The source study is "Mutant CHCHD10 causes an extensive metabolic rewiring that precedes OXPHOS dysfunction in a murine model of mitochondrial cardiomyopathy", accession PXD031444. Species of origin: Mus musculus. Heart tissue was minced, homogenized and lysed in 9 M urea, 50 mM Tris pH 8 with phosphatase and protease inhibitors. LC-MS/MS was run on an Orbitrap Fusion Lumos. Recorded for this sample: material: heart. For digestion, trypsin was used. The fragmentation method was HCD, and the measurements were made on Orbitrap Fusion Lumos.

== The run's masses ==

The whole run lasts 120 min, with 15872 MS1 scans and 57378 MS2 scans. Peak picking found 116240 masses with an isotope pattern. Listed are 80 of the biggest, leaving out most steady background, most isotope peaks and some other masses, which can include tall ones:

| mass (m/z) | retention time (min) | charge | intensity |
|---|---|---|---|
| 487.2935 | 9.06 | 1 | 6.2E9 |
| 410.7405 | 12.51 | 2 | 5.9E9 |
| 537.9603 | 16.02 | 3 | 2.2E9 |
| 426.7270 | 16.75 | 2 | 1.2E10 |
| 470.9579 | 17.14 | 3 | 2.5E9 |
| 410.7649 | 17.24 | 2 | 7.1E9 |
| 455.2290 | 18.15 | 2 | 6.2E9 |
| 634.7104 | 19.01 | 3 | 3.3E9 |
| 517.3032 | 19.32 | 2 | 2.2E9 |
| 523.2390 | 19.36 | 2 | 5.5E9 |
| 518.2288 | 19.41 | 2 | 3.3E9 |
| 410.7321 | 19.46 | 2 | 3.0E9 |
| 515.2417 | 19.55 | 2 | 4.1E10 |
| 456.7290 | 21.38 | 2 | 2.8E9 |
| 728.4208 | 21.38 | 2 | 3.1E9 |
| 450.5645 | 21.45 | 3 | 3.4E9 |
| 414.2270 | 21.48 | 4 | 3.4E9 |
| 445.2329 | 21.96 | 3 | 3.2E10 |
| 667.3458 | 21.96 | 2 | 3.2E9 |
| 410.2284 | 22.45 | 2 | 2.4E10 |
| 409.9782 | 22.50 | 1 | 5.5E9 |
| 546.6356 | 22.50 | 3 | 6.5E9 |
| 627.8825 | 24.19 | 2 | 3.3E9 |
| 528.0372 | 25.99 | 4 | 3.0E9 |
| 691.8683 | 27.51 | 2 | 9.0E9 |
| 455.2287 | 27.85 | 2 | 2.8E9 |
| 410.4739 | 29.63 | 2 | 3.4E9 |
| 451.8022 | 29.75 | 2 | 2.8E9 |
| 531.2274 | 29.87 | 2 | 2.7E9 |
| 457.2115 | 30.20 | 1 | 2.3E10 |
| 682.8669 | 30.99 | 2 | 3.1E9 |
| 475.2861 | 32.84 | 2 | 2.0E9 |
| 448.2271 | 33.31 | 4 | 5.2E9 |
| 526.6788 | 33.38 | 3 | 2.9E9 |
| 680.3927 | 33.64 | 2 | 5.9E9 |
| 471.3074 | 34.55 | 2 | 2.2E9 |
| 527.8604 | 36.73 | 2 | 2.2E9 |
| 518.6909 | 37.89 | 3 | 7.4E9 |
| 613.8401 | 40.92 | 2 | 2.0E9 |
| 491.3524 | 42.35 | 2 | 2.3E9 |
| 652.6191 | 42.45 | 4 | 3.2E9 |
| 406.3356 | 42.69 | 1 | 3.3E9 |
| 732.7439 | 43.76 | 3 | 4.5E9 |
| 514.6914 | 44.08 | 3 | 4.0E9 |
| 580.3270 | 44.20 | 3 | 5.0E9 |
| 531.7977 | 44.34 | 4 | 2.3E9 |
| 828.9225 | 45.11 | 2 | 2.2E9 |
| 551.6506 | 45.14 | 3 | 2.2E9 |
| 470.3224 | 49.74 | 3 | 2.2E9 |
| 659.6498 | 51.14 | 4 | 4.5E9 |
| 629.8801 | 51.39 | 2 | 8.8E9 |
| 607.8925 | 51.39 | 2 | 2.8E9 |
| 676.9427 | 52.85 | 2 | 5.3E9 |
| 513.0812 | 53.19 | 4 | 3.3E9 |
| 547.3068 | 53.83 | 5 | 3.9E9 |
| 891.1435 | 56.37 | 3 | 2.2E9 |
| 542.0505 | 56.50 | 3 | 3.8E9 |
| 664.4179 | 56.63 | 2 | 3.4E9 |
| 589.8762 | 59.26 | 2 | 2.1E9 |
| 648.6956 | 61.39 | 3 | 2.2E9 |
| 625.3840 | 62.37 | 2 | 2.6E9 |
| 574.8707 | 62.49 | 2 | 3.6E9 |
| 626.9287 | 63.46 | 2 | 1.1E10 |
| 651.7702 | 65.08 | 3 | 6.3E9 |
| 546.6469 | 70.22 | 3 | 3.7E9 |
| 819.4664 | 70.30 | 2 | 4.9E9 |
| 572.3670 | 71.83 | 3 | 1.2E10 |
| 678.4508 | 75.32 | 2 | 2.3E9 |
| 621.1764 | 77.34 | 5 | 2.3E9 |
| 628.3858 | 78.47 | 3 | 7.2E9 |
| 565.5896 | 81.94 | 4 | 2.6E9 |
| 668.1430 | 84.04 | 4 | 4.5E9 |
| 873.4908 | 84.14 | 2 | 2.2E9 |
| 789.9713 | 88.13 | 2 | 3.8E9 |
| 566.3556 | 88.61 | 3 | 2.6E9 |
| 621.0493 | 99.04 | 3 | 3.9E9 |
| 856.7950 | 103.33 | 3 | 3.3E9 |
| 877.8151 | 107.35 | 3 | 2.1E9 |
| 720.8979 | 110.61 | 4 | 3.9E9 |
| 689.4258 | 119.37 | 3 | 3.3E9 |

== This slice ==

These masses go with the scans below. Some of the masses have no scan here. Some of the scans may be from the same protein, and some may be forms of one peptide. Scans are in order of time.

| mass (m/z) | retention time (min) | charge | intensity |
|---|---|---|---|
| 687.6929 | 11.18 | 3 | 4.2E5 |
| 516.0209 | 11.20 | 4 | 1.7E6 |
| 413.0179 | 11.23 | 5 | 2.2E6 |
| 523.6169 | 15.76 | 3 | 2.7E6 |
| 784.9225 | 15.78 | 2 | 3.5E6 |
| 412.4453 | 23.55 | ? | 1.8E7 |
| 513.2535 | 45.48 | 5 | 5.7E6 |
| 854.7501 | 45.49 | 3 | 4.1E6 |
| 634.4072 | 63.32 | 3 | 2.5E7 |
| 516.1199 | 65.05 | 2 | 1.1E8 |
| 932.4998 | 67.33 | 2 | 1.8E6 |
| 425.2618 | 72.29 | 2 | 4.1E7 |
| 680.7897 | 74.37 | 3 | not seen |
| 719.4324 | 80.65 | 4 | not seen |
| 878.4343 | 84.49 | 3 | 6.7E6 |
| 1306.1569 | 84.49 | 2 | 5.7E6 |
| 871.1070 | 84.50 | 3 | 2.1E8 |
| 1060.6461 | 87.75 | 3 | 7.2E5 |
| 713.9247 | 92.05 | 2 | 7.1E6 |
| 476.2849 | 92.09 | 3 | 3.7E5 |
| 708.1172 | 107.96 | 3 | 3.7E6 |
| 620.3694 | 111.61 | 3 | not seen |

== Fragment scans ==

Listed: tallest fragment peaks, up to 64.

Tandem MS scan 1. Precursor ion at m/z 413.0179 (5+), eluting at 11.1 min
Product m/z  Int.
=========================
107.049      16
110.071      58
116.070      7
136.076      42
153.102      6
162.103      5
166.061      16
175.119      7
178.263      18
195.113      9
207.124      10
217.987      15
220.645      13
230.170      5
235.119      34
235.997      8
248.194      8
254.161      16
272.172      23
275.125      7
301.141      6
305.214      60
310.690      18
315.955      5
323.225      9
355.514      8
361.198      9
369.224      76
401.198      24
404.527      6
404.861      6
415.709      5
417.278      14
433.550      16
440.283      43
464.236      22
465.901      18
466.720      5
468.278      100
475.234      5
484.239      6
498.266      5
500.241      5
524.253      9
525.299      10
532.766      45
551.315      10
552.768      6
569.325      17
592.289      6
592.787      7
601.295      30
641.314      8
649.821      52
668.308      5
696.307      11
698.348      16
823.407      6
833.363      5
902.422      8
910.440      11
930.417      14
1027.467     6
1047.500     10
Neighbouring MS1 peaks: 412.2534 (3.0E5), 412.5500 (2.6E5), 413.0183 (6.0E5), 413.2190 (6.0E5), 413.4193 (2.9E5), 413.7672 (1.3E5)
Annotated peaks: 110.07: immonium H, 116.07: y(1), 136.08: immonium Y, 195.11: internal-PP, 207.12: internal-PH-CO, 235.12: internal-PH, 254.16: y(2)-H2O, 272.17: y(2), 275.13: internal-HH, 305.21: cleaved tag, 355.51: y(9) 3+, 369.22: y(3), 401.20: y(10) 3+, 433.55: y(11) 3+, 440.28: a(1), 464.24: y(8) 2+, 465.90: y(12) 3+, 468.28: b(1), 498.27: y(4), 524.25: y(9)-NH3 2+, 532.77: y(9) 2+, 551.32: b(2)-H2O, 569.33: b(2), 592.29: y(10)-H2O 2+, 592.79: y(10)-NH3 2+, 601.30: y(10) 2+, 641.31: y(11)-NH3 2+, 649.82: y(11) 2+, 698.35: y(12) 2+, 823.41: y(7)-NH3, 910.44: y(8)-NH3, 1047.50: y(9)-NH3
Best candidate: (tmtpro)-YTPPPHHSGREEPRP 99%
Protein: NADH dehydrogenase [ubiquinone] iron-sulfur protein 5 (Ndufs5, Q99LY9)

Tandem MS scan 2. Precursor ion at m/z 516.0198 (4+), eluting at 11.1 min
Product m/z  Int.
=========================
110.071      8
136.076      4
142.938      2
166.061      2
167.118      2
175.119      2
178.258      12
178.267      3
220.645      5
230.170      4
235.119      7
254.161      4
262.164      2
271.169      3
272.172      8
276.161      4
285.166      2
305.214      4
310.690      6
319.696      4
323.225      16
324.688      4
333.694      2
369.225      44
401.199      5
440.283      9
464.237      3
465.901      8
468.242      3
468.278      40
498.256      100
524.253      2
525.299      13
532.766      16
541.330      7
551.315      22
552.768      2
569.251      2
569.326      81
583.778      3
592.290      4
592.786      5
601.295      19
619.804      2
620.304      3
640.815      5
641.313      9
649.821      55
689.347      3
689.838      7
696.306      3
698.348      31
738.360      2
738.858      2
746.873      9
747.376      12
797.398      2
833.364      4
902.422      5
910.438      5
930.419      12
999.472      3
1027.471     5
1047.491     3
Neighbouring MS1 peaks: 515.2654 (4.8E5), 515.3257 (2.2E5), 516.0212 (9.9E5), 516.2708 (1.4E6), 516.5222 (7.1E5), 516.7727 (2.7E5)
Same neutral mass as scan 1, in a different charge state and at about the same time. Recurring here: that scan's y(3), y(8) 2+, y(9) 2+, y(10) 2+, y(10) 3+, y(11) 2+, y(12) 2+ and y(12) 3+.
Annotated peaks: 110.07: immonium H, 136.08: immonium Y, 235.12: internal-PH, 254.16: y(2)-H2O, 272.17: y(2), 305.21: cleaved tag, 369.23: y(3), 401.20: y(10) 3+, 440.28: a(1), 464.24: y(8) 2+, 465.90: y(12) 3+, 468.28: b(1), 498.26: y(13) 3+, 524.25: y(9)-NH3 2+, 532.77: y(9) 2+, 541.33: a(2), 551.32: b(2)-H2O, 569.33: b(2), 592.29: y(10)-H2O 2+, 592.79: y(10)-NH3 2+, 601.30: y(10) 2+, 640.82: y(11)-H2O 2+, 641.31: y(11)-NH3 2+, 649.82: y(11) 2+, 689.35: y(12)-H2O 2+, 689.84: y(12)-NH3 2+, 698.35: y(12) 2+, 738.36: y(13)-NH3 2+, 738.86: y(13)-NH3 2+ isotope, 746.87: y(13) 2+, 747.38: y(13) 2+ isotope, 797.40: y(14) 2+, 910.44: y(8)-NH3, 1047.49: y(9)-NH3
Best candidate: (tmtpro)-YTPPPHHSGREEPRP 99%
Protein: NADH dehydrogenase [ubiquinone] iron-sulfur protein 5 (Ndufs5, Q99LY9)

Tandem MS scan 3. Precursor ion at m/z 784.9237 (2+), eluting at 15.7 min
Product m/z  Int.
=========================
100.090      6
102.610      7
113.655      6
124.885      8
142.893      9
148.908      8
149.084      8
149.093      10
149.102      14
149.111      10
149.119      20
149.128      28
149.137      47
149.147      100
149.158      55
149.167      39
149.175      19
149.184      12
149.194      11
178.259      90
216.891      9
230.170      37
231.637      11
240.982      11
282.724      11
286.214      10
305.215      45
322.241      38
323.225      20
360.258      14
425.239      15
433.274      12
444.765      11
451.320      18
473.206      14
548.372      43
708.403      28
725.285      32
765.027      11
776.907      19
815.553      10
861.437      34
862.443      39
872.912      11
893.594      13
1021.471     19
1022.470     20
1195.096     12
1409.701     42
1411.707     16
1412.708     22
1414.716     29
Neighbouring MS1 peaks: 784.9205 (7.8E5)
Annotated peaks: 305.22: cleaved tag, 433.27: b(2), 451.32: y(1), 548.37: y(2), 708.40: y(3), 861.44: b(6), 1021.47: b(7), 1022.47: b(7) isotope
Best candidate: (tmtpro)-GAQNADC(cam)PK(tmtpro) 90%
Protein: Isoaspartyl peptidase/L-asparaginase (Asrgl1, Q8C0M9)

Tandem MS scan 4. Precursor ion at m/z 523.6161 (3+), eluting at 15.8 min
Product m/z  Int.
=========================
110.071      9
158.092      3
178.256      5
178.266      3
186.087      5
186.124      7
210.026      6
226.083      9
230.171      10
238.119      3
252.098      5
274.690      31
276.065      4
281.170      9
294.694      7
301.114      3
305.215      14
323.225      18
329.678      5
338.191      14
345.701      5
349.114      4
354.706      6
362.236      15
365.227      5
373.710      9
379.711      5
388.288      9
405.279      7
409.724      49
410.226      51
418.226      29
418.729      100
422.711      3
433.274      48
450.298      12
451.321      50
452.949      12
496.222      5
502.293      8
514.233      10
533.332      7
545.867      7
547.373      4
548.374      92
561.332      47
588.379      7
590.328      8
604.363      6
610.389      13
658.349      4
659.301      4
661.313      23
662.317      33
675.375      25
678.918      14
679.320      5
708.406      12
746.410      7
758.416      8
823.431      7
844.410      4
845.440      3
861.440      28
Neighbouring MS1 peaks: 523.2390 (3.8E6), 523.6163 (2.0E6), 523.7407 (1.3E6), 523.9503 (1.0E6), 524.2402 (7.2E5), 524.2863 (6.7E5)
Same neutral mass as scan 3, in a different charge state and at about the same time. The peaks in common include that scan's b(2), b(6), y(1), y(2) and y(3).
Annotated peaks: 274.69: y(2) 2+, 301.11: internal-NAD, 305.22: cleaved tag, 354.71: y(3) 2+, 362.24: b(1), 405.28: a(2), 433.27: b(2), 451.32: y(1), 533.33: a(3), 548.37: y(2), 561.33: b(3), 658.35: b(4)-NH3, 675.38: b(4), 708.41: y(3), 746.41: b(5), 823.43: y(4), 844.41: b(6)-NH3, 861.44: b(6)
Best candidate: (tmtpro)-GAQNADC(cam)PK(tmtpro) 99%
Protein: Isoaspartyl peptidase/L-asparaginase (Asrgl1, Q8C0M9)

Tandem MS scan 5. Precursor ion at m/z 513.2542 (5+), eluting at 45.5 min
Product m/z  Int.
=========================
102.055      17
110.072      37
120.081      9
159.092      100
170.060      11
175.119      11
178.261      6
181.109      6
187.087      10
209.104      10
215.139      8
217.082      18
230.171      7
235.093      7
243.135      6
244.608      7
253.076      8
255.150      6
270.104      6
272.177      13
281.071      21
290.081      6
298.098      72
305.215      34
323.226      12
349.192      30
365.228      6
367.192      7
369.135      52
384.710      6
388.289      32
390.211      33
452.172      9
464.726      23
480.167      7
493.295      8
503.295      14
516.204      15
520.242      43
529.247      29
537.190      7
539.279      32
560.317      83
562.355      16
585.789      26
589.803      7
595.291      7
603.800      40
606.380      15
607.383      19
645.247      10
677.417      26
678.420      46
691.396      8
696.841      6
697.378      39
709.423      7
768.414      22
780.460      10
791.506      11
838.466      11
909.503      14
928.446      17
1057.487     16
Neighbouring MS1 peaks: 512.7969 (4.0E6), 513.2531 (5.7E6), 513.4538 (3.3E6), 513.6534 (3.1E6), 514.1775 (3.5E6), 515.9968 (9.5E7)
Annotated peaks: 102.06: immonium E, 110.07: immonium H, 120.08: immonium F, 159.09: immonium W, 175.12: y(1), 181.11: internal-HA-CO, 209.10: internal-HA, 215.14: internal-IE-CO, 243.14: internal-IE, 270.10: a(2), 290.08: internal-EC(cam), 298.10: b(2), 305.22: cleaved tag, 349.19: y(7) 2+, 369.14: b(3), 384.71: y(8) 2+, 390.21: y(4), 464.73: y(9) 2+, 503.30: y(5), 516.20: b(4), 520.24: y(10)-H2O 2+, 529.25: y(10) 2+, 539.28: b(6) 2+, 560.32: y(6), 562.36: internal-EK(tmtpro), 585.79: y(11) 2+, 595.29: b(7)-NH3 2+, 603.80: b(7) 2+, 645.25: b(5), 691.40: internal-EK(tmtpro)E, 696.84: b(8) 2+, 697.38: y(7), 709.42: internal-FEK(tmtpro), 768.41: y(8), 780.46: internal-AFEK(tmtpro), 838.47: internal-FEK(tmtpro)E, 928.45: y(9), 1057.49: y(10)
Best candidate: C(cam)HAFEK(tmtpro)EWIEC(cam)AHGIGGTR 99%
Protein: NADH dehydrogenase [ubiquinone] iron-sulfur protein 5 (Ndufs5, Q99LY9)

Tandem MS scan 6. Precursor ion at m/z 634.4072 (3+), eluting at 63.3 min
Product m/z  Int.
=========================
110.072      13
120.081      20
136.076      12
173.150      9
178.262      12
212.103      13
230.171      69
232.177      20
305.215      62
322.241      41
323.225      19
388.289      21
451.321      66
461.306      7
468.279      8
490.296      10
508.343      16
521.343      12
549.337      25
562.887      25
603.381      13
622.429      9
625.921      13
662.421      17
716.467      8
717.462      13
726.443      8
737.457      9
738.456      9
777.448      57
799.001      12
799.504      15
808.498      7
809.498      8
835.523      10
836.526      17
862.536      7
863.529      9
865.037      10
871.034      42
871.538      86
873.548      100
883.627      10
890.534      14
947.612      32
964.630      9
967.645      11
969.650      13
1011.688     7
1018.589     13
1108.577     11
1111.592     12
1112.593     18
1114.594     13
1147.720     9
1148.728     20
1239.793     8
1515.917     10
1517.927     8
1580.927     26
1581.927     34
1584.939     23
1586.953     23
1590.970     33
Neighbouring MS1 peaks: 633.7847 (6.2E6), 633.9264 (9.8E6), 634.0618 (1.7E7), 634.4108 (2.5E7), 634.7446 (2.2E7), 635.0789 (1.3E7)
Annotated peaks: 120.08: immonium F, 305.22: cleaved tag, 451.32: y(1), 521.34: a(2), 549.34: b(2), 562.89: y(4) 2+, 662.42: b(3), 777.45: b(4), 862.54: a(5), 883.63: y(2), 890.53: b(5), 1011.69: y(3), 1018.59: b(6), 1239.79: y(5)
Best candidate: (tmtpro)-PFLDIQK(tmtpro)K(tmtpro) 99%
Protein: NADH dehydrogenase [ubiquinone] iron-sulfur protein 5 (Ndufs5, Q99LY9)

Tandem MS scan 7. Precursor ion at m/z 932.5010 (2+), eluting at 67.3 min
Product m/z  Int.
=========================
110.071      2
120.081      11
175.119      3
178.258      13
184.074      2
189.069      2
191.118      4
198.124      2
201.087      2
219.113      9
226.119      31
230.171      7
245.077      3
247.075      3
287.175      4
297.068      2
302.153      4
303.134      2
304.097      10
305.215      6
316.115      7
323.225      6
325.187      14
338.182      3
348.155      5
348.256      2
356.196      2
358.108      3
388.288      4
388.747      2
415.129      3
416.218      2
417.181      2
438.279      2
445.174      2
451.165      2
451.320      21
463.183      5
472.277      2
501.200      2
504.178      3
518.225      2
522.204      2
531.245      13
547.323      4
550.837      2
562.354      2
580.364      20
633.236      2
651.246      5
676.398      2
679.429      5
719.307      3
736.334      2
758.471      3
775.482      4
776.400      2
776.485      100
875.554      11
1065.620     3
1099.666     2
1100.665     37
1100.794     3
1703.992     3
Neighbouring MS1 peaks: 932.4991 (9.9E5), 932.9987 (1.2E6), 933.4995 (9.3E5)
Annotated peaks: 120.08: immonium F, 189.07: internal-MG, 191.12: a(2), 198.12: internal-PQ-CO, 201.09: internal-AE, 219.11: b(2), 226.12: internal-PQ, 245.08: internal-ED, 247.08: internal-DM, 302.15: internal-MGI, 304.10: internal-DMG, 305.22: cleaved tag, 316.12: internal-AED, 325.19: internal-PQV, 348.16: b(3), 417.18: internal-DMGI, 445.17: b(4)-H2O, 451.32: y(1), 463.18: b(4), 550.84: y(7) 2+, 562.35: y(2)-H2O, 580.36: y(2), 633.24: b(6)-H2O, 651.25: b(6), 679.43: y(3), 758.47: y(4)-H2O, 776.49: y(4), 875.55: y(5), 1100.67: y(7)
Best candidate: FAEDMGIPQVPVEK(tmtpro) 99%
Protein: Isoaspartyl peptidase/L-asparaginase (Asrgl1, Q8C0M9)

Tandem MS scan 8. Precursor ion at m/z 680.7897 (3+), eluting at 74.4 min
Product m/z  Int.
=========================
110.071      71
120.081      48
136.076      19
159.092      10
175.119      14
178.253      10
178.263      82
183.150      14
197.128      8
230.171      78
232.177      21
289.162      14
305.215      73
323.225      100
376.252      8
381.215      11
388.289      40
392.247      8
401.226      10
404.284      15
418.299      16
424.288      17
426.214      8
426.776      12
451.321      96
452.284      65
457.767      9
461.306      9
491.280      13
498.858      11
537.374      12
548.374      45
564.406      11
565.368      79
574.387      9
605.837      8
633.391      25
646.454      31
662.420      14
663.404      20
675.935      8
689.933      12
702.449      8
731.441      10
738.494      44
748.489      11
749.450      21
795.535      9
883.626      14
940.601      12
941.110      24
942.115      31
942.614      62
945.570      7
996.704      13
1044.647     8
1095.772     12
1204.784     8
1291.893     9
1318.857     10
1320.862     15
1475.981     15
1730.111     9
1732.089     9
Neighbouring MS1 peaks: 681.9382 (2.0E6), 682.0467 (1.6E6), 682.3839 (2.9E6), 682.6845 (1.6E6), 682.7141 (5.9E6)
Annotated peaks: 120.08: immonium F, 305.22: cleaved tag, 381.22: internal-PSPV, 424.29: a(1), 451.32: y(1), 452.28: b(1), 498.86: y(3) 2+, 537.37: a(2), 565.37: b(2), 646.45: y(6) 2+, 662.42: b(3), 731.44: b(4)-H2O, 738.49: y(8) 2+, 749.45: b(4), 883.63: y(2), 945.57: b(6), 996.70: y(3), 1044.65: b(7), 1095.77: y(4), 1291.89: y(6), 1475.98: y(8)
Best candidate: (tmtpro)-FLPSPVVIK(tmtpro)K(tmtpro) 99%
Protein: Cullin-3 (Cul3, Q9JLV5)

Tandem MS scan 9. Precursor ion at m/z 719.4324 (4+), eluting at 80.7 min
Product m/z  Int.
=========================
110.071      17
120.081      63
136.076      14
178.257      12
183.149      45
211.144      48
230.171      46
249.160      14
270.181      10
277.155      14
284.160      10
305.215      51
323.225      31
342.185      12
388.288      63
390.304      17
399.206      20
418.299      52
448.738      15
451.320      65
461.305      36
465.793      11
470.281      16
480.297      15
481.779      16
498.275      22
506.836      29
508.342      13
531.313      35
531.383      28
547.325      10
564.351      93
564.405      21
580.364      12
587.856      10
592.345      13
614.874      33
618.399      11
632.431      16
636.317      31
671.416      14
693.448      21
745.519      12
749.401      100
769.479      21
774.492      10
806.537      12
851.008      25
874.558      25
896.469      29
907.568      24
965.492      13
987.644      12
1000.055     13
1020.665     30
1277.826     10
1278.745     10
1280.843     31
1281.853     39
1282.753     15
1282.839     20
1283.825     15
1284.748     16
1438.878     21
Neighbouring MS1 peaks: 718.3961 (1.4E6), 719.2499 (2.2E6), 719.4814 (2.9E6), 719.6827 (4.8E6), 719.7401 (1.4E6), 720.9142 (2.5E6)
Annotated peaks: 136.08: immonium Y, 270.18: internal-GVI, 305.22: cleaved tag, 342.19: internal-PLM, 399.21: internal-PLMG, 451.32: y(1), 480.30: y(7) 3+, 481.78: b(6) 2+, 498.28: internal-PLMGV, 506.84: y(3) 2+, 531.31: b(7) 2+, 547.33: b(2)-NH3, 564.35: b(2), 580.36: y(2), 587.86: b(8) 2+, 614.87: y(5) 2+, 671.42: y(6) 2+, 769.48: y(8) 2+, 774.49: b(4), 851.01: y(9) 2+, 1438.88: y(7)
Best candidate: MK(tmtpro)PLMGVIYVPLTDK(tmtpro)EK(tmtpro) 99%
Protein: Protein-L-isoaspartate(D-aspartate) O-methyltransferase (Pcmt1, P23506)

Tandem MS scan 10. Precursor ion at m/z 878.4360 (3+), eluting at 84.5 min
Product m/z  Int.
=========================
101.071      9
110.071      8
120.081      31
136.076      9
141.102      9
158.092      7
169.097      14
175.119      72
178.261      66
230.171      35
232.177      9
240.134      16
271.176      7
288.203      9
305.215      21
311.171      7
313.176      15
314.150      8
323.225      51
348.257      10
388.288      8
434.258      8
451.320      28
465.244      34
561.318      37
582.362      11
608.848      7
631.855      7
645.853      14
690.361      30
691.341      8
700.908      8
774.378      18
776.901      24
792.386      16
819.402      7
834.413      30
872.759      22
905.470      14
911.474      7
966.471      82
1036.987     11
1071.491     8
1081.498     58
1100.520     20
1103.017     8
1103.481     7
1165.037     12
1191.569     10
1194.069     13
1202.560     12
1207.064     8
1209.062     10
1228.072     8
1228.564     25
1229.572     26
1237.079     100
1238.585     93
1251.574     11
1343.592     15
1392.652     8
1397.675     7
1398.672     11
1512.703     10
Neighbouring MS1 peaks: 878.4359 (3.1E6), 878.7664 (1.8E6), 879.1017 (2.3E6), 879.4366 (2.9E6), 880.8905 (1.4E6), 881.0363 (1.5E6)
Annotated peaks: 120.08: immonium F, 158.09: y(1)-NH3, 175.12: y(1), 271.18: y(2)-NH3, 288.20: y(2), 305.22: cleaved tag, 434.26: b(1), 561.32: y(4), 645.85: b(5) 2+, 690.36: y(5), 776.90: b(7) 2+, 819.40: y(6), 834.41: b(8) 2+, 872.76: precursor-NH3 3+, 966.47: y(7), 1036.99: b(11) 2+, 1081.50: y(8), 1100.52: y(14) 2+, 1165.04: b(13)-NH3 2+, 1343.59: y(10)
Best candidate: (tmtpro)-EC(cam)K(tmtpro)IEFDDFEEC(cam)LLR and a sodium ion in place of a proton (+21.982 Da), position not fixed by the fragments 90%
Protein: NADH dehydrogenase [ubiquinone] iron-sulfur protein 5 (Ndufs5, Q99LY9)

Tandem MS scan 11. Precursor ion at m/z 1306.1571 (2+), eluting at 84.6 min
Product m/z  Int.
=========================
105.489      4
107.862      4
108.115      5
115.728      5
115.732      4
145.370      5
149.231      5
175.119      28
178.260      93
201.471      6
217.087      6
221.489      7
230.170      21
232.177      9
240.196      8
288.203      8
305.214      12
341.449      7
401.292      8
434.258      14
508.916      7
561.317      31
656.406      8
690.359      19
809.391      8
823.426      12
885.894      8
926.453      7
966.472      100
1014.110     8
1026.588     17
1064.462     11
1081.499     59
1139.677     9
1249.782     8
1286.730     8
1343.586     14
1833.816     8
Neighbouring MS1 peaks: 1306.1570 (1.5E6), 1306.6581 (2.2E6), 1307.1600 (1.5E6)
Against scan 10, this peptide measures about 21.99 Da lighter. Shared peaks include that scan's b(1), y(1), y(2), y(4), y(5), y(7), y(8) and y(10). Moved by the same mass, divided by the ion's charge: scan 10's b(8) 2+ to 823.43.
Annotated peaks: 175.12: y(1), 288.20: y(2), 305.21: cleaved tag, 401.29: y(3), 434.26: b(1), 561.32: y(4), 690.36: y(5), 823.43: b(8) 2+, 966.47: y(7), 1026.59: b(3), 1064.46: y(8)-NH3, 1081.50: y(8), 1139.68: b(4), 1343.59: y(10)
Best candidate: (tmtpro)-EC(cam)K(tmtpro)IEFDDFEEC(cam)LLR 99%
Protein: NADH dehydrogenase [ubiquinone] iron-sulfur protein 5 (Ndufs5, Q99LY9)

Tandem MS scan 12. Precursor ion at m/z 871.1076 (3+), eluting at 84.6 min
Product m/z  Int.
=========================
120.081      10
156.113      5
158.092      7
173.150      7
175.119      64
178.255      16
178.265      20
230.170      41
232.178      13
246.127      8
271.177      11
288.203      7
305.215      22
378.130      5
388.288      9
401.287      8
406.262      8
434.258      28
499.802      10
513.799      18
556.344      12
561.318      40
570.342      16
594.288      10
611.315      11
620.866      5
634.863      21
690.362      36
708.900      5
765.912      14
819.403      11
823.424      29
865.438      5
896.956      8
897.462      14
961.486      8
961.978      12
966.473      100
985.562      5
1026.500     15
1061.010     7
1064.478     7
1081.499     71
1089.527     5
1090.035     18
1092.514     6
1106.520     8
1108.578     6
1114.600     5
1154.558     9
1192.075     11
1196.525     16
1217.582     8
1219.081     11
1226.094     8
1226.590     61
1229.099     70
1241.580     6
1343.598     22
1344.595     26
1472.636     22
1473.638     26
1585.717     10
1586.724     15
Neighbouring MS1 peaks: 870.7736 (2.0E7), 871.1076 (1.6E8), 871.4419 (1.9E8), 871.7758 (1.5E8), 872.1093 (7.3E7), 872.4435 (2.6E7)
Same neutral mass as scan 11, in a different charge state and at about the same time. Shared peaks include scan 11's y(1), y(2), y(3), y(4), y(5), y(7), y(8) and y(10).
Annotated peaks: 120.08: immonium F, 158.09: y(1)-NH3, 175.12: y(1), 271.18: y(2)-NH3, 288.20: y(2), 305.22: cleaved tag, 378.13: internal-FDD, 401.29: y(3), 406.26: a(1), 434.26: b(1), 513.80: b(3) 2+, 561.32: y(4), 570.34: b(4) 2+, 594.29: b(2), 634.86: b(5) 2+, 690.36: y(5), 765.91: b(7) 2+, 819.40: y(6), 823.42: b(8) 2+, 865.44: precursor-NH3 3+, 896.96: b(9) 2+, 897.46: b(9) 2+ isotope, 961.49: b(10) 2+, 966.47: y(7), 1064.48: y(8)-NH3, 1081.50: y(8), 1089.53: y(14) 2+, 1196.53: y(9), 1343.60: y(10), 1344.60: y(10) isotope, 1472.64: y(11), 1473.64: y(11) isotope, 1585.72: y(12), 1586.72: y(12) isotope
Best candidate: (tmtpro)-EC(cam)K(tmtpro)IEFDDFEEC(cam)LLR 99%
Protein: NADH dehydrogenase [ubiquinone] iron-sulfur protein 5 (Ndufs5, Q99LY9)

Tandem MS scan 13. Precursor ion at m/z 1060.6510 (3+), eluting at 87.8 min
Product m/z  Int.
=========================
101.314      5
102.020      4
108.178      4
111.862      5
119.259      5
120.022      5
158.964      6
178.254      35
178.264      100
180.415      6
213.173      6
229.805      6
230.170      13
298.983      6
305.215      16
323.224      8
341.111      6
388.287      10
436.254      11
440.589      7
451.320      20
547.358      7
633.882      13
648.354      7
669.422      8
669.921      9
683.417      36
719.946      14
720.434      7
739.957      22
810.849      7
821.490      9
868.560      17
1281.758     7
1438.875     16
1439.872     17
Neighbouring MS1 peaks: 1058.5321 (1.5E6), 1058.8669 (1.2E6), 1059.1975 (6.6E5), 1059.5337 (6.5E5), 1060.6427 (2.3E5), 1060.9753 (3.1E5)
Annotated peaks: 305.22: cleaved tag, 436.25: b(1), 451.32: y(1), 633.88: b(6) 2+, 683.42: b(7) 2+, 719.95: y(7) 2+, 739.96: b(8) 2+, 821.49: b(9) 2+, 868.56: b(2), 1438.88: y(7), 1439.87: y(7) isotope
Best candidate: (tmtpro)-MK(tmtpro)PLMGVIYVPLTDK(tmtpro)EK(tmtpro) with an M+1 precursor 90%
Protein: Protein-L-isoaspartate(D-aspartate) O-methyltransferase (Pcmt1, P23506)

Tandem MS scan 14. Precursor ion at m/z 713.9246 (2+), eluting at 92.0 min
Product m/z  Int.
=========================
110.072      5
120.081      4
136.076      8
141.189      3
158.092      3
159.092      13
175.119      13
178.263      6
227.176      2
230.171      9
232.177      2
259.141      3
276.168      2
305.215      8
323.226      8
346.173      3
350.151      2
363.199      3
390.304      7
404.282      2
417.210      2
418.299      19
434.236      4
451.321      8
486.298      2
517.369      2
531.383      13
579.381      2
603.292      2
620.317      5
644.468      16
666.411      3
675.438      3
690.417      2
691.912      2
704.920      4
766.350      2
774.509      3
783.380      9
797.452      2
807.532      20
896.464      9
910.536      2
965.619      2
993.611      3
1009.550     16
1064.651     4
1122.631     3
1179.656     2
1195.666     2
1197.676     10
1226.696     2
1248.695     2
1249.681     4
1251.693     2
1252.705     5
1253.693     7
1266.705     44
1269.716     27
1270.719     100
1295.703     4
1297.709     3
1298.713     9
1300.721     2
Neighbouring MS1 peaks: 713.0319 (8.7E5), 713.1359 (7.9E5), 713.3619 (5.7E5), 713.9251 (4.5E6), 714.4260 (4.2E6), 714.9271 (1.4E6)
Annotated peaks: 136.08: immonium Y, 158.09: y(1)-NH3, 159.09: immonium W, 175.12: y(1), 259.14: y(2)-NH3, 276.17: y(2), 305.22: cleaved tag, 346.17: y(3)-NH3, 363.20: y(3), 390.30: a(1), 417.21: y(4)-NH3, 418.30: b(1), 434.24: y(4), 531.38: b(2), 603.29: y(5)-NH3, 620.32: y(5), 644.47: b(3), 704.92: precursor-H2O 2+, 766.35: y(6)-NH3, 783.38: y(6), 807.53: b(4), 896.46: y(7), 965.62: a(5), 993.61: b(5), 1009.55: y(8), 1064.65: b(6)
Best candidate: (tmtpro)-LLIYWASTR 99%
Protein: ENSMUSG00000076577 protein (Igkv8-30, Q52L64)

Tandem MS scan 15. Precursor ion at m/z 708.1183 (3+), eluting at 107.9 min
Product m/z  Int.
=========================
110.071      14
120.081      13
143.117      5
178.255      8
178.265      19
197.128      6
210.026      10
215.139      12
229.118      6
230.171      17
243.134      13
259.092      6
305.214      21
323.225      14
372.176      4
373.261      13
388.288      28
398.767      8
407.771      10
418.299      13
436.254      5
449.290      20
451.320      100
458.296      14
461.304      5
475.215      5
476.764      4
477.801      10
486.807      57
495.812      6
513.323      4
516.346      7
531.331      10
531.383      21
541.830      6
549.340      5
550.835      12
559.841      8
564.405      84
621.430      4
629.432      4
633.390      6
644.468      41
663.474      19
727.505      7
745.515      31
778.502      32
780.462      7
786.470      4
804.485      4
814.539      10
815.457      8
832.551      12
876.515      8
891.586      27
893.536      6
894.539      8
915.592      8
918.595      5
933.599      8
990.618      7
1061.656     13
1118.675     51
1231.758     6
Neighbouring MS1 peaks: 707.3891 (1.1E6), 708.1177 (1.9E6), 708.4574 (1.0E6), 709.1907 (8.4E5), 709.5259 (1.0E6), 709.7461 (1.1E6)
Annotated peaks: 197.13: internal-LT-H2O, 215.14: internal-LT, 229.12: internal-ID, 305.21: cleaved tag, 418.30: b(1), 451.32: y(1), 531.38: b(2), 564.41: y(2), 644.47: b(3), 663.47: y(3), 727.51: b(4)-H2O, 745.52: b(4), 778.50: y(4), 814.54: b(5)-H2O, 832.55: b(5), 891.59: y(5), 915.59: b(6)-H2O, 933.60: b(6), 990.62: b(7), 1061.66: b(8), 1118.68: b(9), 1231.76: b(10)
Best candidate: (tmtpro)-LLLTSTGAGIIDVIK(tmtpro) 99%
Protein: Chitinase-like protein 3 (Chil3, O35744)

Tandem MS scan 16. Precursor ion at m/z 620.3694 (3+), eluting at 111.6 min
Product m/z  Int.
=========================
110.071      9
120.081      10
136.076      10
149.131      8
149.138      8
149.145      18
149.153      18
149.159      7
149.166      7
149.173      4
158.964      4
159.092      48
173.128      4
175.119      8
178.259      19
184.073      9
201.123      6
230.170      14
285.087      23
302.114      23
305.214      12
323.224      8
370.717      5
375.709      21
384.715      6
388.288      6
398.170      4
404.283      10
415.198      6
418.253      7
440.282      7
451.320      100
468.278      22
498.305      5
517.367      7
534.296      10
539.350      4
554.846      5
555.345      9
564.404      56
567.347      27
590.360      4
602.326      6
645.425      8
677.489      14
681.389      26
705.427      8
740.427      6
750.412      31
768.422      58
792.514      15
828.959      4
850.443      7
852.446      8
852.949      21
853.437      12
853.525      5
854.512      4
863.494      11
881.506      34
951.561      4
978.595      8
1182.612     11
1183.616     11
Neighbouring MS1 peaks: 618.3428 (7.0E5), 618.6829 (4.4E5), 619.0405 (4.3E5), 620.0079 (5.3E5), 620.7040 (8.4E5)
Annotated peaks: 136.08: immonium Y, 159.09: immonium W, 173.13: internal-SI-CO, 201.12: internal-SI, 302.11: internal-WD, 305.21: cleaved tag, 415.20: internal-IWD, 440.28: a(1), 451.32: y(1), 468.28: b(1), 539.35: a(2), 564.40: y(2), 567.35: b(2), 677.49: y(3), 681.39: b(3), 740.43: a(4), 750.41: b(4)-H2O, 768.42: b(4), 792.51: y(4), 863.49: b(5)-H2O, 881.51: b(5), 978.60: y(5), 1182.61: b(7), 1183.62: b(7) isotope
Best candidate: (tmtpro)-YVNSIWDLLK(tmtpro) 99%
Protein: Cullin-3 (Cul3, Q9JLV5)

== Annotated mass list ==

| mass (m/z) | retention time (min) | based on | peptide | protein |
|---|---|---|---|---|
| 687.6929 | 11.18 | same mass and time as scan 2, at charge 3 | (tmtpro)-YTPPPHHSGREEPRP | Ndufs5 |
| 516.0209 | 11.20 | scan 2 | (tmtpro)-YTPPPHHSGREEPRP | Ndufs5 |
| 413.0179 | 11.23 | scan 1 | (tmtpro)-YTPPPHHSGREEPRP | Ndufs5 |
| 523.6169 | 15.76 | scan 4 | (tmtpro)-GAQNADC(cam)PK(tmtpro) | Asrgl1 |
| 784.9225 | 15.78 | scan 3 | (tmtpro)-GAQNADC(cam)PK(tmtpro) | Asrgl1 |
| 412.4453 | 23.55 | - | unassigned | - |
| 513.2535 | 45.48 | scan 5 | C(cam)HAFEK(tmtpro)EWIEC(cam)AHGIGGTR | Ndufs5 |
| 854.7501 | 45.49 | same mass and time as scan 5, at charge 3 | C(cam)HAFEK(tmtpro)EWIEC(cam)AHGIGGTR | Ndufs5 |
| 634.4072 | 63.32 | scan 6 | (tmtpro)-PFLDIQK(tmtpro)K(tmtpro) | Ndufs5 |
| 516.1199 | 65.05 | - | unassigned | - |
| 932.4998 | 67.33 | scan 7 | FAEDMGIPQVPVEK(tmtpro) | Asrgl1 |
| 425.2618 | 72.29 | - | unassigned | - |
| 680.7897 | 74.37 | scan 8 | (tmtpro)-FLPSPVVIK(tmtpro)K(tmtpro) | Cul3 |
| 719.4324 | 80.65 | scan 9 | MK(tmtpro)PLMGVIYVPLTDK(tmtpro)EK(tmtpro) | Pcmt1 |
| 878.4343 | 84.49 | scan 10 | (tmtpro)-EC(cam)K(tmtpro)IEFDDFEEC(cam)LLR + a sodium ion in place of a proton (+21.982 Da) (site open) | Ndufs5 |
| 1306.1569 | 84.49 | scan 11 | (tmtpro)-EC(cam)K(tmtpro)IEFDDFEEC(cam)LLR | Ndufs5 |
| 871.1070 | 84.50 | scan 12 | (tmtpro)-EC(cam)K(tmtpro)IEFDDFEEC(cam)LLR | Ndufs5 |
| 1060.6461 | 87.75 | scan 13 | (tmtpro)-MK(tmtpro)PLMGVIYVPLTDK(tmtpro)EK(tmtpro) with an M+1 precursor | Pcmt1 |
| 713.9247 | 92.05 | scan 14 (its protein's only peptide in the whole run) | (tmtpro)-LLIYWASTR | Igkv8-30 (rests on one peptide) |
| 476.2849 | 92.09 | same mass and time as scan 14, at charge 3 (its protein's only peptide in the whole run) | (tmtpro)-LLIYWASTR | Igkv8-30 (rests on one peptide) |
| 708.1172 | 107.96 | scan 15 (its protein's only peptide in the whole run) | (tmtpro)-LLLTSTGAGIIDVIK(tmtpro) | Chil3 (rests on one peptide) |
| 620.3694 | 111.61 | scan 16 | (tmtpro)-YVNSIWDLLK(tmtpro) | Cul3 |

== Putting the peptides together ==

- Scans 1, 2, 5, 6, 10, 11 and 12: 4 peptides of NADH dehydrogenase [ubiquinone] iron-sulfur protein 5 (Ndufs5, Q99LY9). These scans cover residues 2-9, 33-51, 55-69 and 92-106 of its 106 residues.
- Scans 3, 4 and 7: 2 peptides of Isoaspartyl peptidase/L-asparaginase (Asrgl1, Q8C0M9). These scans cover residues 142-155 and 173-181 of its 326 residues.
- Scans 8 and 16: 2 peptides of Cullin-3 (Cul3, Q9JLV5). These scans cover residues 29-38 and 734-743 of its 768 residues.